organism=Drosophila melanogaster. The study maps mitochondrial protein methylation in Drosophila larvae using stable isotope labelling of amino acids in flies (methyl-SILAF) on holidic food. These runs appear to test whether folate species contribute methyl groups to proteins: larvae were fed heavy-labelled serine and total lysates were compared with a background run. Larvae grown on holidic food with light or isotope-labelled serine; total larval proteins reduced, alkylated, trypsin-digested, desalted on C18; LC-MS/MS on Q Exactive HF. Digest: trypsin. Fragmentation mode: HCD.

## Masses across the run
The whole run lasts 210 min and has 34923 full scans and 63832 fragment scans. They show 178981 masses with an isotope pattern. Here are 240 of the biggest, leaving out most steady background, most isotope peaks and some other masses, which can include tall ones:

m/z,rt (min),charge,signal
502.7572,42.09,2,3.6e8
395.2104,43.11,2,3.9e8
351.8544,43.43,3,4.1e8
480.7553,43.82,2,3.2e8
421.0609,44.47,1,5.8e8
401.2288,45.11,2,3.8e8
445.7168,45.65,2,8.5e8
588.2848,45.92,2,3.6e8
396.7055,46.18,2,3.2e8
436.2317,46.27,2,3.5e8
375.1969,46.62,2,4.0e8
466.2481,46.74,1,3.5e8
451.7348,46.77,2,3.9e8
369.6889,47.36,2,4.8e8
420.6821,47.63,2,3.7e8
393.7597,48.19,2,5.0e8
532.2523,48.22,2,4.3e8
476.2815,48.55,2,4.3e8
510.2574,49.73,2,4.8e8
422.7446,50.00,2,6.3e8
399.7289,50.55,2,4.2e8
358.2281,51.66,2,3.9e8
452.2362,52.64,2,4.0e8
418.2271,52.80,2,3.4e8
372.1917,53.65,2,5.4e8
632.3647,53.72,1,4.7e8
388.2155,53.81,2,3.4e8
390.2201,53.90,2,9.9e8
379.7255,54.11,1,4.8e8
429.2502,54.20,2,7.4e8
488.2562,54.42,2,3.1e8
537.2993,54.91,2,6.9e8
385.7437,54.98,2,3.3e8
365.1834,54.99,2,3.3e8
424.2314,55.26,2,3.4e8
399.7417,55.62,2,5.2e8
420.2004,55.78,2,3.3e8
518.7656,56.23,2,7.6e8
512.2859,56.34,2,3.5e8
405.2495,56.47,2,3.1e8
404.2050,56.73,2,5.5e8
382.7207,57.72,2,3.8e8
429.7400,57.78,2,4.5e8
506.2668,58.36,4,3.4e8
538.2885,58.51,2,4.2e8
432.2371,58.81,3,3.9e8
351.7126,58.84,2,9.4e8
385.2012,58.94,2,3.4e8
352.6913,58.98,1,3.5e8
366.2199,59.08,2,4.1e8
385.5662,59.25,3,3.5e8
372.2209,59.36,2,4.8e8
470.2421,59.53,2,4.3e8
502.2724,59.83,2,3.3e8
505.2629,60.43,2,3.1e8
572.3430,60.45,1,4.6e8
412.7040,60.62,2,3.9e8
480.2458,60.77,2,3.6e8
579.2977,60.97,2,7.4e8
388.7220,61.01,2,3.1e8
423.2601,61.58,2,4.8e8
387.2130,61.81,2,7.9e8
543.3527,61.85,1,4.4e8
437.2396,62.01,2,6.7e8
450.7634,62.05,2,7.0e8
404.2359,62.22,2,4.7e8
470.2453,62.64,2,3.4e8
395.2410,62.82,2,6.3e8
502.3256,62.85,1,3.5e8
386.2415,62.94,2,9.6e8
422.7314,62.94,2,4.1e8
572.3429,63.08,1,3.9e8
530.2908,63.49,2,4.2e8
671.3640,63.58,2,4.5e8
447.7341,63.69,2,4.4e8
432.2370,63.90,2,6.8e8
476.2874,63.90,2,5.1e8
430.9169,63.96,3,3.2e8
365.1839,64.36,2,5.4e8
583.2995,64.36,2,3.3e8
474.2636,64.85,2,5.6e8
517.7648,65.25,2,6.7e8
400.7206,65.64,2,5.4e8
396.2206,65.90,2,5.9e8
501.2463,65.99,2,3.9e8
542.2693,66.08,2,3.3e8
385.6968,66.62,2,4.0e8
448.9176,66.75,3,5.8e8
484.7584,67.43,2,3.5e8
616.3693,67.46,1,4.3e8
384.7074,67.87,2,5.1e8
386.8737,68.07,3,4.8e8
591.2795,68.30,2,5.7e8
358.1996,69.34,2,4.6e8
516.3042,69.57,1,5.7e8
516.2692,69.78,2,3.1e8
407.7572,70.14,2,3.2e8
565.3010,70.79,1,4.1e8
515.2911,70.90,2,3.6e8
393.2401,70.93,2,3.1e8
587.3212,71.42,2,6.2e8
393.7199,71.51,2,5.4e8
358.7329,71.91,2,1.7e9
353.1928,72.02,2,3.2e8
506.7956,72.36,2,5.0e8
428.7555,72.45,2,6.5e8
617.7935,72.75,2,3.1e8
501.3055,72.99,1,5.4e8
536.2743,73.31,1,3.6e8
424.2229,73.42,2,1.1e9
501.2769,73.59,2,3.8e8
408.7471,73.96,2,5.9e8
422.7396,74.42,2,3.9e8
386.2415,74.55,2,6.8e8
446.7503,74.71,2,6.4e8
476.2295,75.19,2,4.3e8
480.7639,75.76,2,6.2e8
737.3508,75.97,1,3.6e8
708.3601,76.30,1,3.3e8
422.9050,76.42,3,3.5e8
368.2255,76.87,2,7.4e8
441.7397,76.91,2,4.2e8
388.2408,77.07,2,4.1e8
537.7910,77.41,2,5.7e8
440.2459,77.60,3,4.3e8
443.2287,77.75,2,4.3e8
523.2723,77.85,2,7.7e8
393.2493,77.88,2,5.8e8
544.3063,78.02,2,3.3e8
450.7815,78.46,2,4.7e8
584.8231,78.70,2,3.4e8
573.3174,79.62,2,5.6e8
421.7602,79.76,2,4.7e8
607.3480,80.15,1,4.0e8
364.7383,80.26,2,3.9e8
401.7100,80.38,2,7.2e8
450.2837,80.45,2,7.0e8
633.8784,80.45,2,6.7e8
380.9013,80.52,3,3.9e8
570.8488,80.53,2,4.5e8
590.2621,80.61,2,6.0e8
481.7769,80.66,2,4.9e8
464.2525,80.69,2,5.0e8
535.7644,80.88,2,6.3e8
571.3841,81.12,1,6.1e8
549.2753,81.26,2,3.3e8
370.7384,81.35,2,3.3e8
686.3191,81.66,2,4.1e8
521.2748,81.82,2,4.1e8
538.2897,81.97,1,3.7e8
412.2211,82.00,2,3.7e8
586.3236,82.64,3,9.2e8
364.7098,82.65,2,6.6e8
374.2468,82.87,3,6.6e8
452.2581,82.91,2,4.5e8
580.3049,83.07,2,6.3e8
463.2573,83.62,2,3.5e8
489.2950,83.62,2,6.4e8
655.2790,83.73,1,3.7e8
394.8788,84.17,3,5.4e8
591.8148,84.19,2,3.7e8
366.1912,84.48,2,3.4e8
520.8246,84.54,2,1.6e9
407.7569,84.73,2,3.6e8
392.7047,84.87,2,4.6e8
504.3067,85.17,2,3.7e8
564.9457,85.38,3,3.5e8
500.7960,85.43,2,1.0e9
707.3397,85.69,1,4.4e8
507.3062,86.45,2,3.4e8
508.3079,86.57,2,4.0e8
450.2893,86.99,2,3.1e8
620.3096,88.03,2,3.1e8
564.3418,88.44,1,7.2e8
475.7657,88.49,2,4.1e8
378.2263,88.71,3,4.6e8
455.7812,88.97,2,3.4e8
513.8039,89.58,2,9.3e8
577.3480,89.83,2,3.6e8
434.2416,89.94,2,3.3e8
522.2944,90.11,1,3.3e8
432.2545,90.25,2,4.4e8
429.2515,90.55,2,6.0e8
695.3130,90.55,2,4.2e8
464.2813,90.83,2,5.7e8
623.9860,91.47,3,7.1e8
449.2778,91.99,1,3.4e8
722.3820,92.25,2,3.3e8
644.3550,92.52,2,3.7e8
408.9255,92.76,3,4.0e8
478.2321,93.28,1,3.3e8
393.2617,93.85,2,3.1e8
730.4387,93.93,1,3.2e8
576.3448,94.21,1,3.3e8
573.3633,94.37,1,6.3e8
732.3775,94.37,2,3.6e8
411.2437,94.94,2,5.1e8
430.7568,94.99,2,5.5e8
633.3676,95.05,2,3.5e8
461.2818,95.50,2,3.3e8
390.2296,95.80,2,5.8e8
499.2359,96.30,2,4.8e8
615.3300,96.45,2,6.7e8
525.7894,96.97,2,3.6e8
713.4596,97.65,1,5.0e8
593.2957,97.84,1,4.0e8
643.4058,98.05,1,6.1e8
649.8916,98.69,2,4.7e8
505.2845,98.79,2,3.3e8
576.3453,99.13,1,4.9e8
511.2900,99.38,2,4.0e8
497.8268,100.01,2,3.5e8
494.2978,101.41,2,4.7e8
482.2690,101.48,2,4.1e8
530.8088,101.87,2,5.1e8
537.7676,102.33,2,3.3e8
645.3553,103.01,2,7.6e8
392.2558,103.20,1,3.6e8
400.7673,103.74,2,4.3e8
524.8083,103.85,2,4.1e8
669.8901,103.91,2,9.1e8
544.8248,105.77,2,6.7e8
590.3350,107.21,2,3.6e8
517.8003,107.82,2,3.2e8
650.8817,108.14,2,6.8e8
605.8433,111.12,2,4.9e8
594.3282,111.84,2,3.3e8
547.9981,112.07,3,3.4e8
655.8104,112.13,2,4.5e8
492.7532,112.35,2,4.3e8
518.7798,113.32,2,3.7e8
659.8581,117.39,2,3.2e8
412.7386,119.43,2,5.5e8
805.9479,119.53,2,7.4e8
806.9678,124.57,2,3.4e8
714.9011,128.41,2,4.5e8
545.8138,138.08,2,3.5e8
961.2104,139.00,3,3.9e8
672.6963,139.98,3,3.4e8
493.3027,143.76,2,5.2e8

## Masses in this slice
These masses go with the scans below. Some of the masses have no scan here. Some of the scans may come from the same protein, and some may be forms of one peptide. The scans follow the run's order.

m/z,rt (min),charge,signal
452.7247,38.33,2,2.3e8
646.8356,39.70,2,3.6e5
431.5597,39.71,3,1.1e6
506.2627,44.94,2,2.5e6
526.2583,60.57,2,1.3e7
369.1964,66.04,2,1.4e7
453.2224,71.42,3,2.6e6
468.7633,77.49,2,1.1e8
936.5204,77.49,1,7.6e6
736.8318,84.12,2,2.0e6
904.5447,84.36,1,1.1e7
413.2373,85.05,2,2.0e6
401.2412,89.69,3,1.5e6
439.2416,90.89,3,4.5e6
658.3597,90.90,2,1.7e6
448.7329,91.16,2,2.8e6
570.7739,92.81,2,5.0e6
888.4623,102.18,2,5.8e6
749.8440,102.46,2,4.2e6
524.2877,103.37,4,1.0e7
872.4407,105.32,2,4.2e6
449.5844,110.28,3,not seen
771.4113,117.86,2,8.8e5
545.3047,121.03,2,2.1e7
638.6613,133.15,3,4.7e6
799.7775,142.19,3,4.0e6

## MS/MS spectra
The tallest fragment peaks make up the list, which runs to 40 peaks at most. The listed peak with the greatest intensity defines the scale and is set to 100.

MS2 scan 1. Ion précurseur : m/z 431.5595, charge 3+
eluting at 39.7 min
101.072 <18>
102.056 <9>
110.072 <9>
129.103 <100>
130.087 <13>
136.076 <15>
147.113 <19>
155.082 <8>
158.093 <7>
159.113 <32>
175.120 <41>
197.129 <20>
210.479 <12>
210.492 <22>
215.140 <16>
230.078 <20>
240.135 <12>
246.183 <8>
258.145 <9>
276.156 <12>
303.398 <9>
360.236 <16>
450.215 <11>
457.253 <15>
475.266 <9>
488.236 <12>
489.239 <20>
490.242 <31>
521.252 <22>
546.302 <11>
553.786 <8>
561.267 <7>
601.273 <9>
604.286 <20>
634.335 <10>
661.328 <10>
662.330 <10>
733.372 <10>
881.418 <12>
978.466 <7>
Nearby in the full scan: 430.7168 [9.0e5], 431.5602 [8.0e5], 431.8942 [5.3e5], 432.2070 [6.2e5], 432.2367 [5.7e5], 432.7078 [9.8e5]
Putative peptide: SVKPGYDADGKR (confidence 99%)
Protein: NADPH:adrenodoxin oxidoreductase, mitochondrial (dare, Q9V3T9)
Assignments: {"136.076": "immonium Y", "158.093": "y1-NH3", "159.113": "a2", "175.120": "y1", "360.236": "y3", "457.253": "y4-H2O", "475.266": "y4", "546.302": "y5", "553.786": "y10 2+", "661.328": "y6", "881.418": "y8", "978.466": "y9"}

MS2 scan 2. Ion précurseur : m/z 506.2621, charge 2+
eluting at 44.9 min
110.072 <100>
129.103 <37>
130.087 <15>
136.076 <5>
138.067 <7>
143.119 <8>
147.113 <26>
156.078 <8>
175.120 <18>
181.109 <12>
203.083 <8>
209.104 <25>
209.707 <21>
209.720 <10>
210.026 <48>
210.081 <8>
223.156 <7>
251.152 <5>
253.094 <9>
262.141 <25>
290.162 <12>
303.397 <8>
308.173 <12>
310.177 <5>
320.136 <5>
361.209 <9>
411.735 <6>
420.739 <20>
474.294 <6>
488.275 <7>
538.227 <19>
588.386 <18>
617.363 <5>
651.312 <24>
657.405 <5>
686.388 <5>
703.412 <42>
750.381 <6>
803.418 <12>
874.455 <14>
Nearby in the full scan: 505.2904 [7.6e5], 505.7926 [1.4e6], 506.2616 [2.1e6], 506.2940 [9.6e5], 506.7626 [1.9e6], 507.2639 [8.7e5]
Putative peptide: HAEAEIVDK (confidence 99%)
Protein: Transmembrane GTPase Marf (Marf, Q7YU24)
Assignments: {"110.072": "immonium H", "129.103": "y1-H2O", "130.087": "y1-NH3", "147.113": "y1", "181.109": "a2", "209.104": "b2", "262.141": "y2", "320.136": "b3-H2O", "361.209": "y3", "474.294": "y4", "538.227": "b5", "651.312": "b6", "750.381": "b7", "803.418": "y7", "874.455": "y8"}

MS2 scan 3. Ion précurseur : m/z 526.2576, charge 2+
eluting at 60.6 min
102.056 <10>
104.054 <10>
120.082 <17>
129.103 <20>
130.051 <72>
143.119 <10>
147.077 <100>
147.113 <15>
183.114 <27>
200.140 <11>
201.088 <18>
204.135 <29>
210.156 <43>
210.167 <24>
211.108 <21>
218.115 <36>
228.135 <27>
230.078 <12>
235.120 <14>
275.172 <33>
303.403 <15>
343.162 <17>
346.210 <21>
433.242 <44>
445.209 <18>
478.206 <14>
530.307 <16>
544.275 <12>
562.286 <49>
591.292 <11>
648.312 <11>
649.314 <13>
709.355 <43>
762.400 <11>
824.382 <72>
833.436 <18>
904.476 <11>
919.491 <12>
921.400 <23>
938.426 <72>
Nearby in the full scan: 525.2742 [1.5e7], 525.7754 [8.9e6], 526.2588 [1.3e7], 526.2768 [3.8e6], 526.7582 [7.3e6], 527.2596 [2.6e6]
Putative peptide: INDFESAAGK (confidence 99%)
Protein: NADPH:adrenodoxin oxidoreductase, mitochondrial (dare, Q9V3T9)
Assignments: {"102.056": "immonium E", "120.082": "immonium F", "129.103": "y1-H2O", "147.113": "y1", "200.140": "a2", "204.135": "y2", "211.108": "b2-NH3", "228.135": "b2", "230.078": "internal ND", "275.172": "y3", "343.162": "b3", "346.210": "y4", "433.242": "y5", "544.275": "y6-H2O", "562.286": "y6", "709.355": "y7", "824.382": "y8", "921.400": "y9-NH3", "938.426": "y9"}

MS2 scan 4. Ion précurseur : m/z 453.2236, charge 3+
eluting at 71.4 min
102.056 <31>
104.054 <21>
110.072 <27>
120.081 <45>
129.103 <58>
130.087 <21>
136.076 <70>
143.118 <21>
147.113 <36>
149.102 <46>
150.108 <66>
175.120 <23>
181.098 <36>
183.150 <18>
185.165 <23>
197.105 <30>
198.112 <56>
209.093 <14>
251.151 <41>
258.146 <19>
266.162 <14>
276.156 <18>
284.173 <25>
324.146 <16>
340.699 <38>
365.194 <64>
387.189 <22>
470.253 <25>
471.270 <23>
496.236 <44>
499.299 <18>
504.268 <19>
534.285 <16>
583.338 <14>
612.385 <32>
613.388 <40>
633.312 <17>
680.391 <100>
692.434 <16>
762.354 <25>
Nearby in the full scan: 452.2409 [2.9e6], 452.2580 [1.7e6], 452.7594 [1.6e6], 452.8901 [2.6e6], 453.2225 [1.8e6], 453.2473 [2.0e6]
Putative peptide: IHNMVEEVEEK isolated at M+1 (confidence 99%)
Protein: Transmembrane GTPase Marf (Marf, Q7YU24)
Assignments: {"102.056": "immonium E", "104.054": "immonium M", "110.072": "immonium H", "129.103": "y1-H2O", "130.087": "y1-NH3", "147.113": "y1", "251.151": "b2", "258.146": "y2-H2O", "276.156": "y2", "365.194": "b3", "387.189": "y3-H2O", "496.236": "b4", "504.268": "y4", "633.312": "y5", "762.354": "y6"}

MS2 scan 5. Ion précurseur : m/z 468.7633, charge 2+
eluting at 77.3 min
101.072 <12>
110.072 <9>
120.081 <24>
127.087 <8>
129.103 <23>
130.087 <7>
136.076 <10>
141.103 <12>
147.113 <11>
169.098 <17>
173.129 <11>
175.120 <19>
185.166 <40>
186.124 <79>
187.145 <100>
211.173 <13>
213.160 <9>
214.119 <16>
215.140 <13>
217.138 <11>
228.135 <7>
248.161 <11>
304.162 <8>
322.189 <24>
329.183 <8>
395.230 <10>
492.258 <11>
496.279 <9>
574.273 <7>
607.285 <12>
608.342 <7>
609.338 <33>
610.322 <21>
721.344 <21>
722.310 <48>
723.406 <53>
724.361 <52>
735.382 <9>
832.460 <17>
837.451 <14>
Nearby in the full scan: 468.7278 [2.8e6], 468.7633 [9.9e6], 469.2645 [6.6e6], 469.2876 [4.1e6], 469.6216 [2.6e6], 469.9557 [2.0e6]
Putative peptide: NVINTFTK (confidence 99%)
Protein: NADPH:adrenodoxin oxidoreductase, mitochondrial (dare, Q9V3T9)
Assignments: {"120.081": "immonium F", "129.103": "y1-H2O", "130.087": "y1-NH3", "147.113": "y1", "186.124": "a2", "214.119": "b2", "248.161": "y2", "329.183": "internal INT", "395.230": "y3", "496.279": "y4", "610.322": "y5", "723.406": "y6"}

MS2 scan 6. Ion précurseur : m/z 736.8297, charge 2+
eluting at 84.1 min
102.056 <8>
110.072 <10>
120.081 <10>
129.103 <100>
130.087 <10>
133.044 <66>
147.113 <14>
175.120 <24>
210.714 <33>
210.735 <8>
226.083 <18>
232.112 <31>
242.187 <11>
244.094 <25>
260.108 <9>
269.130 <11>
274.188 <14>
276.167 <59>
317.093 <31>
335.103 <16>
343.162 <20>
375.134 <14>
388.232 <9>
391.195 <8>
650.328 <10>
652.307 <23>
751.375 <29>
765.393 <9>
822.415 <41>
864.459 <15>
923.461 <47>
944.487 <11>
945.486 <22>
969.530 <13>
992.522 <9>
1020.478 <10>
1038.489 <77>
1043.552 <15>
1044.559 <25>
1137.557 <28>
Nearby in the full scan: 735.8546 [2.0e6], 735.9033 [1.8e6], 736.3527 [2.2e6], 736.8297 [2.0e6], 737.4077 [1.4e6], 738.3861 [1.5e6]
Putative peptide: SSC(+57.02)VDTGINFDTR isolated at M+1 (confidence 99%)
Protein: NADPH:adrenodoxin oxidoreductase, mitochondrial (dare, Q9V3T9)
Assignments: {"120.081": "immonium F", "133.044": "immonium C(cam)", "175.120": "y1", "232.112": "internal C(+57.02)V-CO", "260.108": "internal C(+57.02)V", "276.167": "y2", "317.093": "b3-H2O", "335.103": "b3", "375.134": "internal C(+57.02)VD", "391.195": "y3", "652.307": "y5", "765.393": "y6", "822.415": "y7", "923.461": "y8", "1020.478": "y9-H2O", "1038.489": "y9", "1137.557": "y10"}

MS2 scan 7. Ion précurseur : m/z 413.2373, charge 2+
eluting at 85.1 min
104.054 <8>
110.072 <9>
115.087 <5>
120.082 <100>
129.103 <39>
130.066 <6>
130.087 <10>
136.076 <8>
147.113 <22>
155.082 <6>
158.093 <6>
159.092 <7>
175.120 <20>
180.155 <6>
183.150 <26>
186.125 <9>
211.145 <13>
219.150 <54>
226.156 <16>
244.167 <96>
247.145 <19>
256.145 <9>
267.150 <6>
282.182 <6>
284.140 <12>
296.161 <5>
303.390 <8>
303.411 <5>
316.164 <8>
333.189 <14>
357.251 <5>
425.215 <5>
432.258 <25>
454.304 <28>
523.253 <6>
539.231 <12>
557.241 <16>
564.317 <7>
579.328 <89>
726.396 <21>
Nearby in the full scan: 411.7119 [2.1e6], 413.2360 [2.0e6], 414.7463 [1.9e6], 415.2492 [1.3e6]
Putative peptide: VFFVSAR (confidence 98%)
Protein: Transmembrane GTPase Marf (Marf, Q7YU24)
Assignments: {"120.082": "immonium F", "158.093": "y1-NH3", "175.120": "y1", "219.150": "a2", "247.145": "b2", "316.164": "y3-NH3", "333.189": "y3", "432.258": "y4", "579.328": "y5", "726.396": "y6"}

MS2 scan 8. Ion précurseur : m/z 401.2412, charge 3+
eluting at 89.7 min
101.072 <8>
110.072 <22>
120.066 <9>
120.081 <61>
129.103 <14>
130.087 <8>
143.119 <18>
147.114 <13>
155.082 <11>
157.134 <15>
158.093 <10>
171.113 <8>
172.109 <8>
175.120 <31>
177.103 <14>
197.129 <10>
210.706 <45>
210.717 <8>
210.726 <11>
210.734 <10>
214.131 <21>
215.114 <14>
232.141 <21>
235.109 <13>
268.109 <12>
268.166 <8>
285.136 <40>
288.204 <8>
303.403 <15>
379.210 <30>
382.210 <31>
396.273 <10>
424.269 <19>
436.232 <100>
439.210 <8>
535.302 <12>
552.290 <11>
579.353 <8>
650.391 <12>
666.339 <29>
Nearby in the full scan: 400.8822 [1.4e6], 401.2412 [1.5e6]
Putative peptide: RGPLQAAFTIK (confidence 99%)
Protein: NADPH:adrenodoxin oxidoreductase, mitochondrial (dare, Q9V3T9)
Assignments: {"101.072": "immonium Q", "120.081": "immonium F", "129.103": "y1-H2O", "130.087": "y1-NH3", "147.114": "y1", "214.131": "b2", "268.166": "internal GPL", "396.273": "a4", "424.269": "b4", "535.302": "b5-NH3", "579.353": "y5", "650.391": "y6"}

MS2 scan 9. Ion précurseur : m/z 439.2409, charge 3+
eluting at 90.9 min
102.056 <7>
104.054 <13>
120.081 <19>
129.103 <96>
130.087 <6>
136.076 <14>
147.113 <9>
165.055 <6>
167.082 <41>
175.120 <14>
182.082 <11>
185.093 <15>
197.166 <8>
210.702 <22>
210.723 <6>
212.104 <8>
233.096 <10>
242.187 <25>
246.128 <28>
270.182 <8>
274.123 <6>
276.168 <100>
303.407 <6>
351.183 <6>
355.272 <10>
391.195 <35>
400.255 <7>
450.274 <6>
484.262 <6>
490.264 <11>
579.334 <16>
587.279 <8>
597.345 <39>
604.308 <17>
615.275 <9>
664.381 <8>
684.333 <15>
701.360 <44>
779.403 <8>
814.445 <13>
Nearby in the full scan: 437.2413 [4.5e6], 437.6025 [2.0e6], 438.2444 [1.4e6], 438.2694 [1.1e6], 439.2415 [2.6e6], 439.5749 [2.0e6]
Putative peptide: EMLKLPNVDTR (confidence 99%)
Protein: NADPH:adrenodoxin oxidoreductase, mitochondrial (dare, Q9V3T9)
Assignments: {"102.056": "a1", "104.054": "immonium M", "175.120": "y1", "212.104": "internal PN", "233.096": "a2", "242.187": "internal LK", "276.168": "y2", "351.183": "y6 2+", "355.272": "internal LKL", "391.195": "y3", "484.262": "b4-H2O", "490.264": "y4", "587.279": "y5-NH3", "597.345": "b5-H2O", "604.308": "y5", "684.333": "y6-NH3", "701.360": "y6", "814.445": "y7"}

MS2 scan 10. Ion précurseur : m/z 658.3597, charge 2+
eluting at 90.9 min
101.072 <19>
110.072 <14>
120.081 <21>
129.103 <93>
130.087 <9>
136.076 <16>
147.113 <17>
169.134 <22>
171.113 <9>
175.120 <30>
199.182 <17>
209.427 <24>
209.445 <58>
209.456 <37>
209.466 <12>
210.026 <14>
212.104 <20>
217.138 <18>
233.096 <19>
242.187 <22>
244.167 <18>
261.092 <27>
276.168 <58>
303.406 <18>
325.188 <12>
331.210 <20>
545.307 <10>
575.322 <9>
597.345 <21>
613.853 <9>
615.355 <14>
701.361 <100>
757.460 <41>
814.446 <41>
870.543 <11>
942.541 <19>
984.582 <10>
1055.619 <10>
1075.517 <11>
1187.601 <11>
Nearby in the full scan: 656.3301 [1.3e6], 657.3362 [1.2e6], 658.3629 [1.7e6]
Same neutral mass as scan 9, in a different charge state and at about the same time. The peaks in common include scan 9's y1, y2, y6 and y7.
Putative peptide: EMLKLPNVDTR (confidence 99%)
Protein: NADPH:adrenodoxin oxidoreductase, mitochondrial (dare, Q9V3T9)
Assignments: {"175.120": "y1", "233.096": "a2", "261.092": "b2", "276.168": "y2", "325.188": "internal LPN", "597.345": "b5-H2O", "615.355": "b5", "701.361": "y6", "814.446": "y7", "942.541": "y8", "1055.619": "y9"}

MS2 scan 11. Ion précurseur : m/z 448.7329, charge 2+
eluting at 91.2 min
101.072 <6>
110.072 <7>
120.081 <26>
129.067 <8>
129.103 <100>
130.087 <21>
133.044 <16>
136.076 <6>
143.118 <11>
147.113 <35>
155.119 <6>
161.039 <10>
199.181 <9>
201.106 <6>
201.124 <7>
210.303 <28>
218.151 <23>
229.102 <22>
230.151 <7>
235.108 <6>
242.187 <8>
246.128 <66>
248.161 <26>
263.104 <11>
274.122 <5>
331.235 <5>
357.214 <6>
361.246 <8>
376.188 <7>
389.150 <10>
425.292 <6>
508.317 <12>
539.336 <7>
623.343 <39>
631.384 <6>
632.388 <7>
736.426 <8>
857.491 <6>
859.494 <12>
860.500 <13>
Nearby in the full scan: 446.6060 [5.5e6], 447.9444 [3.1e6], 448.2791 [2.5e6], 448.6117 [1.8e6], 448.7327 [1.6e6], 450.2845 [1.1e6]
Putative peptide: C(+57.02)IDFLTK (confidence 99%)
Protein: Transmembrane GTPase Marf (Marf, Q7YU24)
Assignments: {"120.081": "immonium F", "129.103": "y1-H2O", "130.087": "y1-NH3", "133.044": "a1", "147.113": "y1", "230.151": "y2-H2O", "235.108": "internal DF-CO", "246.128": "a2", "248.161": "y2", "263.104": "internal DF", "274.122": "b2", "361.246": "y3", "376.188": "internal IDF", "389.150": "b3", "508.317": "y4", "623.343": "y5", "736.426": "y6"}

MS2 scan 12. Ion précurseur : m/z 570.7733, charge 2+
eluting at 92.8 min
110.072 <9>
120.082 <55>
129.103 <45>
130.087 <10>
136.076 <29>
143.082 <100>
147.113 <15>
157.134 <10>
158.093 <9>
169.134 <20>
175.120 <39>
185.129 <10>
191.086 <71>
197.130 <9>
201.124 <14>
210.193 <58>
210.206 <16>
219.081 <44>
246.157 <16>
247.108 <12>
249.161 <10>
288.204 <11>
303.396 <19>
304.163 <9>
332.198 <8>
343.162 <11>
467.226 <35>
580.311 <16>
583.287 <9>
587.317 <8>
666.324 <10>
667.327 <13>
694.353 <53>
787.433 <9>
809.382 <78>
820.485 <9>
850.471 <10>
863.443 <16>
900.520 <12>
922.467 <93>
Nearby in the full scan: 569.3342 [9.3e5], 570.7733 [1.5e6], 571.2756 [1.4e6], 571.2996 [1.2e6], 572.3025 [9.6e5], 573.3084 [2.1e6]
Putative peptide: SMLDNIYER (confidence 99%)
Protein: Transmembrane GTPase Marf (Marf, Q7YU24)
Assignments: {"136.076": "immonium Y", "158.093": "y1-NH3", "175.120": "y1", "191.086": "a2", "219.081": "b2", "304.163": "y2", "343.162": "internal LDN", "467.226": "y3", "580.311": "y4", "694.353": "y5", "809.382": "y6", "922.467": "y7"}

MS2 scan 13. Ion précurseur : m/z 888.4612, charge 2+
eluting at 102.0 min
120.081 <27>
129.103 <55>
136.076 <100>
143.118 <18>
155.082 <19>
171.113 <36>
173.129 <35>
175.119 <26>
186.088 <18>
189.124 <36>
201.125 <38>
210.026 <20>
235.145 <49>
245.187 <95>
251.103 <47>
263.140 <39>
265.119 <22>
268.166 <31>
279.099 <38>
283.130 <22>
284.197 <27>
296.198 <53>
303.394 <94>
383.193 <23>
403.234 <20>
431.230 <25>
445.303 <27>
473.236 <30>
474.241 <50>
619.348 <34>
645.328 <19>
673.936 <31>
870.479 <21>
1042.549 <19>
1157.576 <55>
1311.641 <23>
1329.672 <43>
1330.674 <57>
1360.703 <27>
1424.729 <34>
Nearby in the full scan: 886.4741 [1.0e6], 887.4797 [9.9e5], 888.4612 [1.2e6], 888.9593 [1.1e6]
Putative peptide: ILKDDATGEVDPGLYVA (confidence 90%)
Protein: NADPH:adrenodoxin oxidoreductase, mitochondrial (dare, Q9V3T9)
Assignments: {"136.076": "immonium Y", "171.113": "y2-H2O", "189.124": "y2", "268.166": "internal PGL", "383.193": "internal DPGL", "431.230": "internal PGLY", "619.348": "y6", "1042.549": "b10", "1157.576": "b11", "1311.641": "b13", "1424.729": "b14"}

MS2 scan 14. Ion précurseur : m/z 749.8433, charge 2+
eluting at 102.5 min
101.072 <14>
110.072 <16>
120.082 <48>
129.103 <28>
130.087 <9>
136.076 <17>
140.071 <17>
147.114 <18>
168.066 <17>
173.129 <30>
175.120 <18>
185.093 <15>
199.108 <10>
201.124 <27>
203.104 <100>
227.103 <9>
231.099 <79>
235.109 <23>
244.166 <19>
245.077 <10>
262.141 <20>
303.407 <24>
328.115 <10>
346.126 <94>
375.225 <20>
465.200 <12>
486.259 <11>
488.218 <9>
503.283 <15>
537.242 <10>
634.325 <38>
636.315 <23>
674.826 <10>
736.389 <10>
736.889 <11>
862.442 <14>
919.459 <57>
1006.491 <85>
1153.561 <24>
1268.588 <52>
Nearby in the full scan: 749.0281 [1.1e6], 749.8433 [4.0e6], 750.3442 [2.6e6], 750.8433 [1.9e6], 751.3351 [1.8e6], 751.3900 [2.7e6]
Putative peptide: TEDFSGIDMQLDK (confidence 99%)
Protein: NADPH:adrenodoxin oxidoreductase, mitochondrial (dare, Q9V3T9)
Assignments: {"101.072": "immonium Q", "120.082": "immonium F", "129.103": "y1-H2O", "130.087": "y1-NH3", "147.114": "y1", "203.104": "a2", "231.099": "b2", "235.109": "internal FS", "245.077": "internal ED", "262.141": "y2", "328.115": "b3-H2O", "346.126": "b3", "375.225": "y3", "486.259": "y4-NH3", "488.218": "internal IDMQ", "503.283": "y4", "634.325": "y5", "862.442": "y7", "919.459": "y8", "1006.491": "y9", "1153.561": "y10", "1268.588": "y11"}

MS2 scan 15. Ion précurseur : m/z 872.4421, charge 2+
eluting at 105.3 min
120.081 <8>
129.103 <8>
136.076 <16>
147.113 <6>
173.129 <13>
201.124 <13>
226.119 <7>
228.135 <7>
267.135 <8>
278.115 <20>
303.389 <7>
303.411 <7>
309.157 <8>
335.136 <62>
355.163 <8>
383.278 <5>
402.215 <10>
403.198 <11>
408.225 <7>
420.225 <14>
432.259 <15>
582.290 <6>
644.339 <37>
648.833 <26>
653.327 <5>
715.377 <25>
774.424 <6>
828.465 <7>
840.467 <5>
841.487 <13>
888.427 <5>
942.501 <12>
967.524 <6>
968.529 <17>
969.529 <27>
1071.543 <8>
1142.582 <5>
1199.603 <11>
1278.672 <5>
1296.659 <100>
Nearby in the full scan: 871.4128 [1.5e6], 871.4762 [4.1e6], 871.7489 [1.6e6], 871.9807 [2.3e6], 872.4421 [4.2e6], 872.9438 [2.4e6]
Putative peptide: YNGLPGAENLAPDLSGR (confidence 99%)
Protein: NADPH:adrenodoxin oxidoreductase, mitochondrial (dare, Q9V3T9)
Assignments: {"136.076": "immonium Y", "173.129": "internal LS-CO", "201.124": "internal LS", "226.119": "internal PGA", "228.135": "internal NL", "278.115": "b2", "335.136": "b3", "355.163": "internal PGAE", "432.259": "y4", "582.290": "internal PGAENL", "644.339": "y6", "648.833": "y13 2+", "715.377": "y7", "828.465": "y8", "942.501": "y9", "1071.543": "y10", "1142.582": "y11", "1199.603": "y12", "1296.659": "y13"}

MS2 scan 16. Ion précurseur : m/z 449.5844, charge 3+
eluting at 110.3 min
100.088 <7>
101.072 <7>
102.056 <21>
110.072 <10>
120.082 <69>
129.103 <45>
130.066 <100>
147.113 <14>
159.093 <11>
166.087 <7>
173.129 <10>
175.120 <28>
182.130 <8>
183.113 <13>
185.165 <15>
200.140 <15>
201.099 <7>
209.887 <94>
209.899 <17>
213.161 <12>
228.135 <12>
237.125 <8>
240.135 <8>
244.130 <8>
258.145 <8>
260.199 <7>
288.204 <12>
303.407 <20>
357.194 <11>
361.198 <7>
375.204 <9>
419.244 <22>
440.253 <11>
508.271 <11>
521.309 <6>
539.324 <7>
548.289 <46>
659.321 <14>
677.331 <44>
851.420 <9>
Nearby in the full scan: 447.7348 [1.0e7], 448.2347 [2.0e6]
Putative peptide: EKIVSIEEMLR (confidence 98%)
Protein: NADPH:adrenodoxin oxidoreductase, mitochondrial (dare, Q9V3T9)
Assignments: {"102.056": "a1", "175.120": "y1", "240.135": "b2-H2O", "258.145": "b2", "288.204": "y2", "419.244": "y3", "539.324": "b5-H2O", "548.289": "y4", "659.321": "y5-H2O", "677.331": "y5"}

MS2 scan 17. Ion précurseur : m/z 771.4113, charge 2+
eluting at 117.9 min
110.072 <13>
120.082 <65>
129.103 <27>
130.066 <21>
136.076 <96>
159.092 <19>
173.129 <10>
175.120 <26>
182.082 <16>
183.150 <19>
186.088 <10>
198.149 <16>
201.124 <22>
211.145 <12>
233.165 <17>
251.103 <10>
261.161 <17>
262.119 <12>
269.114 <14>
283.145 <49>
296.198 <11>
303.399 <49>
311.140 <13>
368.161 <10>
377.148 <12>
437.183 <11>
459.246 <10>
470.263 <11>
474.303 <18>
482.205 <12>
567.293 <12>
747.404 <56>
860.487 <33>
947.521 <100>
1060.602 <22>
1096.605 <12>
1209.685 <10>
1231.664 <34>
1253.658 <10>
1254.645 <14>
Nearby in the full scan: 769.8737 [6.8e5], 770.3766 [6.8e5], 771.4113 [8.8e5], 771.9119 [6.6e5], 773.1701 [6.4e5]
Putative peptide: YFGNISLGTDVSLR (confidence 90%)
Protein: NADPH:adrenodoxin oxidoreductase, mitochondrial (dare, Q9V3T9)
Assignments: {"120.082": "immonium F", "136.076": "immonium Y", "173.129": "internal IS-CO", "175.120": "y1", "201.124": "internal IS", "283.145": "a2", "311.140": "b2", "368.161": "b3", "474.303": "y4", "482.205": "b4", "747.404": "y7", "860.487": "y8", "947.521": "y9", "1060.602": "y10", "1231.664": "y12"}

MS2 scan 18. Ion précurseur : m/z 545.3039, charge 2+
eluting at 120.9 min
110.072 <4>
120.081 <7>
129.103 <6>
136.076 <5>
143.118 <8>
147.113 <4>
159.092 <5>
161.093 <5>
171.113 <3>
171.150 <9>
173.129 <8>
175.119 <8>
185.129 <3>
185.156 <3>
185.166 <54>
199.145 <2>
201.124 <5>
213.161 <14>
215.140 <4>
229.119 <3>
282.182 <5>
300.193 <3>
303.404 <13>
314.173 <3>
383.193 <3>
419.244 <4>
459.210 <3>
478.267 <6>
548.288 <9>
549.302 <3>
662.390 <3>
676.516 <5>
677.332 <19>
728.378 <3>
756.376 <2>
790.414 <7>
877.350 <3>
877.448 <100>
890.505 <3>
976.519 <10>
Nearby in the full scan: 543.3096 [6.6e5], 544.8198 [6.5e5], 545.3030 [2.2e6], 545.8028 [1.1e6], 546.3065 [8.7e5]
Against scan 16, the neutral mass is about 257.14 Da lighter. Recurring here: scan 16's y1, y3, y4 and y5.
Putative peptide: IVSIEEMLR (confidence 99%)
Protein: NADPH:adrenodoxin oxidoreductase, mitochondrial (dare, Q9V3T9)
Assignments: {"173.129": "internal SI-CO", "175.119": "y1", "185.166": "a2", "201.124": "internal SI", "213.161": "b2", "282.182": "b3-H2O", "300.193": "b3", "419.244": "y3", "459.210": "internal SIEE", "548.288": "y4", "677.332": "y5", "790.414": "y6", "877.448": "y7", "976.519": "y8"}

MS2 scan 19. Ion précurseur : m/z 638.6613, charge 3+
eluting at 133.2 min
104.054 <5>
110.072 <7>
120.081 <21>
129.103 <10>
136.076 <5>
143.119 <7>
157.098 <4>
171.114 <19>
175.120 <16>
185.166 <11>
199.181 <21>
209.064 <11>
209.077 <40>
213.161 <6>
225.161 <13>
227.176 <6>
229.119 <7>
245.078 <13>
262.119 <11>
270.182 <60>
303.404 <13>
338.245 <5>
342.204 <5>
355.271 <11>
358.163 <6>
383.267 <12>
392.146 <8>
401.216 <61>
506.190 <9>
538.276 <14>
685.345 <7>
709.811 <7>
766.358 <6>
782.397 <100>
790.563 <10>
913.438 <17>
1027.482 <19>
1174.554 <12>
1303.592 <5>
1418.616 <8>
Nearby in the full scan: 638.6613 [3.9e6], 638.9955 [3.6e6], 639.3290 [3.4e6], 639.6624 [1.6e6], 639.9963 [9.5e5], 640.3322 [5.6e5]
Putative peptide: LGVLIDEFNMPFHPER (confidence 99%)
Protein: Transmembrane GTPase Marf (Marf, Q7YU24)
Assignments: {"104.054": "immonium M", "110.072": "immonium H", "120.081": "immonium F", "129.103": "internal GV-CO", "143.119": "a2", "157.098": "internal GV", "171.114": "b2", "175.120": "y1", "185.166": "internal VL-CO", "199.181": "internal LI-CO", "213.161": "internal VL", "227.176": "internal LI", "229.119": "internal ID", "245.078": "internal DE", "262.119": "internal FN", "270.182": "b3", "342.204": "internal LID", "355.271": "a4", "358.163": "internal IDE", "383.267": "b4", "392.146": "internal DEF", "401.216": "y3", "506.190": "internal DEFN", "538.276": "y4", "685.345": "y5", "709.811": "y11 2+", "766.358": "y12 2+", "782.397": "y6", "913.438": "y7", "1027.482": "y8", "1174.554": "y9", "1303.592": "y10", "1418.616": "y11"}

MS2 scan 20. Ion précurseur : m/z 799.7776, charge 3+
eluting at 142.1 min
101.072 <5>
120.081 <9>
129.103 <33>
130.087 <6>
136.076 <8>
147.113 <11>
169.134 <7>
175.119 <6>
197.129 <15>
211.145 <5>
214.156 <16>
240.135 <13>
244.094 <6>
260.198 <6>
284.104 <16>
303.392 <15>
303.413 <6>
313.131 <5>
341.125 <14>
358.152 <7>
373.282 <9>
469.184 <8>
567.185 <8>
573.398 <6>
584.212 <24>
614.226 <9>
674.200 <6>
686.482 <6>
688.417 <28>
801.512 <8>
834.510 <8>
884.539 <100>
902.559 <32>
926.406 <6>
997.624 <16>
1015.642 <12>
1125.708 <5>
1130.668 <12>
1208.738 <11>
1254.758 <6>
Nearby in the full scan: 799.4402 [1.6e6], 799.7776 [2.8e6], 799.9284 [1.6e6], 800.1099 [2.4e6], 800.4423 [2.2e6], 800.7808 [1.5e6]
Putative peptide: QLDNC(+57.02)VVDVVEKLPVPFGLVR isolated at M+1 (confidence 90%)
Protein: NADPH:adrenodoxin oxidoreductase, mitochondrial (dare, Q9V3T9)
Assignments: {"101.072": "a1", "120.081": "immonium F", "175.119": "y1", "214.156": "a2", "614.226": "b5-NH3", "688.417": "y6", "884.539": "y8", "926.406": "b8-H2O", "997.624": "y9", "1125.708": "y10", "1254.758": "y11"}

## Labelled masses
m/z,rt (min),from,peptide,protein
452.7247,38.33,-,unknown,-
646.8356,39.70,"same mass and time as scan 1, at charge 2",SVKPGYDADGKR,dare
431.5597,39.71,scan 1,SVKPGYDADGKR,dare
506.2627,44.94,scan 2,HAEAEIVDK,Marf
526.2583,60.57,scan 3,INDFESAAGK,dare
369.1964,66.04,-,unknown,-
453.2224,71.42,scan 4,IHNMVEEVEEK isolated at M+1,Marf
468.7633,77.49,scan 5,NVINTFTK,dare
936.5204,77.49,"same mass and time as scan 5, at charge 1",NVINTFTK,dare
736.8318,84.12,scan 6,SSC(+57.02)VDTGINFDTR isolated at M+1,dare
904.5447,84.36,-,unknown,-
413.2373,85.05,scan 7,VFFVSAR,Marf
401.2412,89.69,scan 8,RGPLQAAFTIK,dare
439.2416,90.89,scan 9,EMLKLPNVDTR,dare
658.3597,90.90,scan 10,EMLKLPNVDTR,dare
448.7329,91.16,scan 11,C(+57.02)IDFLTK,Marf
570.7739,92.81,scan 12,SMLDNIYER,Marf
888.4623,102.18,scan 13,ILKDDATGEVDPGLYVA,dare
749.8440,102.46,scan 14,TEDFSGIDMQLDK,dare
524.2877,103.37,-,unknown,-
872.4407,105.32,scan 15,YNGLPGAENLAPDLSGR,dare
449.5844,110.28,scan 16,EKIVSIEEMLR,dare
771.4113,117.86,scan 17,YFGNISLGTDVSLR,dare
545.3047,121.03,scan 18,IVSIEEMLR,dare
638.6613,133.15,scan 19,LGVLIDEFNMPFHPER,Marf
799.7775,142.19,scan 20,QLDNC(+57.02)VVDVVEKLPVPFGLVR isolated at M+1,dare

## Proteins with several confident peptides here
- Scans 1, 3, 5, 6, 8, 9, 10, 13, 14, 15, 16, 17, 18 and 20: 13 peptides of NADPH:adrenodoxin oxidoreductase, mitochondrial (dare, Q9V3T9). These scans cover residues 51-71, 83-90, 99-112, 153-169, 221-231, 235-245, 248-260, 338-350, 361-377, 415-426, 436-445 and 452-462 of its 466 residues.
- Scans 2, 4, 7, 11, 12 and 19: 6 peptides of Transmembrane GTPase Marf (Marf, Q7YU24). These scans cover residues 105-113, 321-327, 341-347, 414-422, 459-469 and 481-496 of its 810 residues.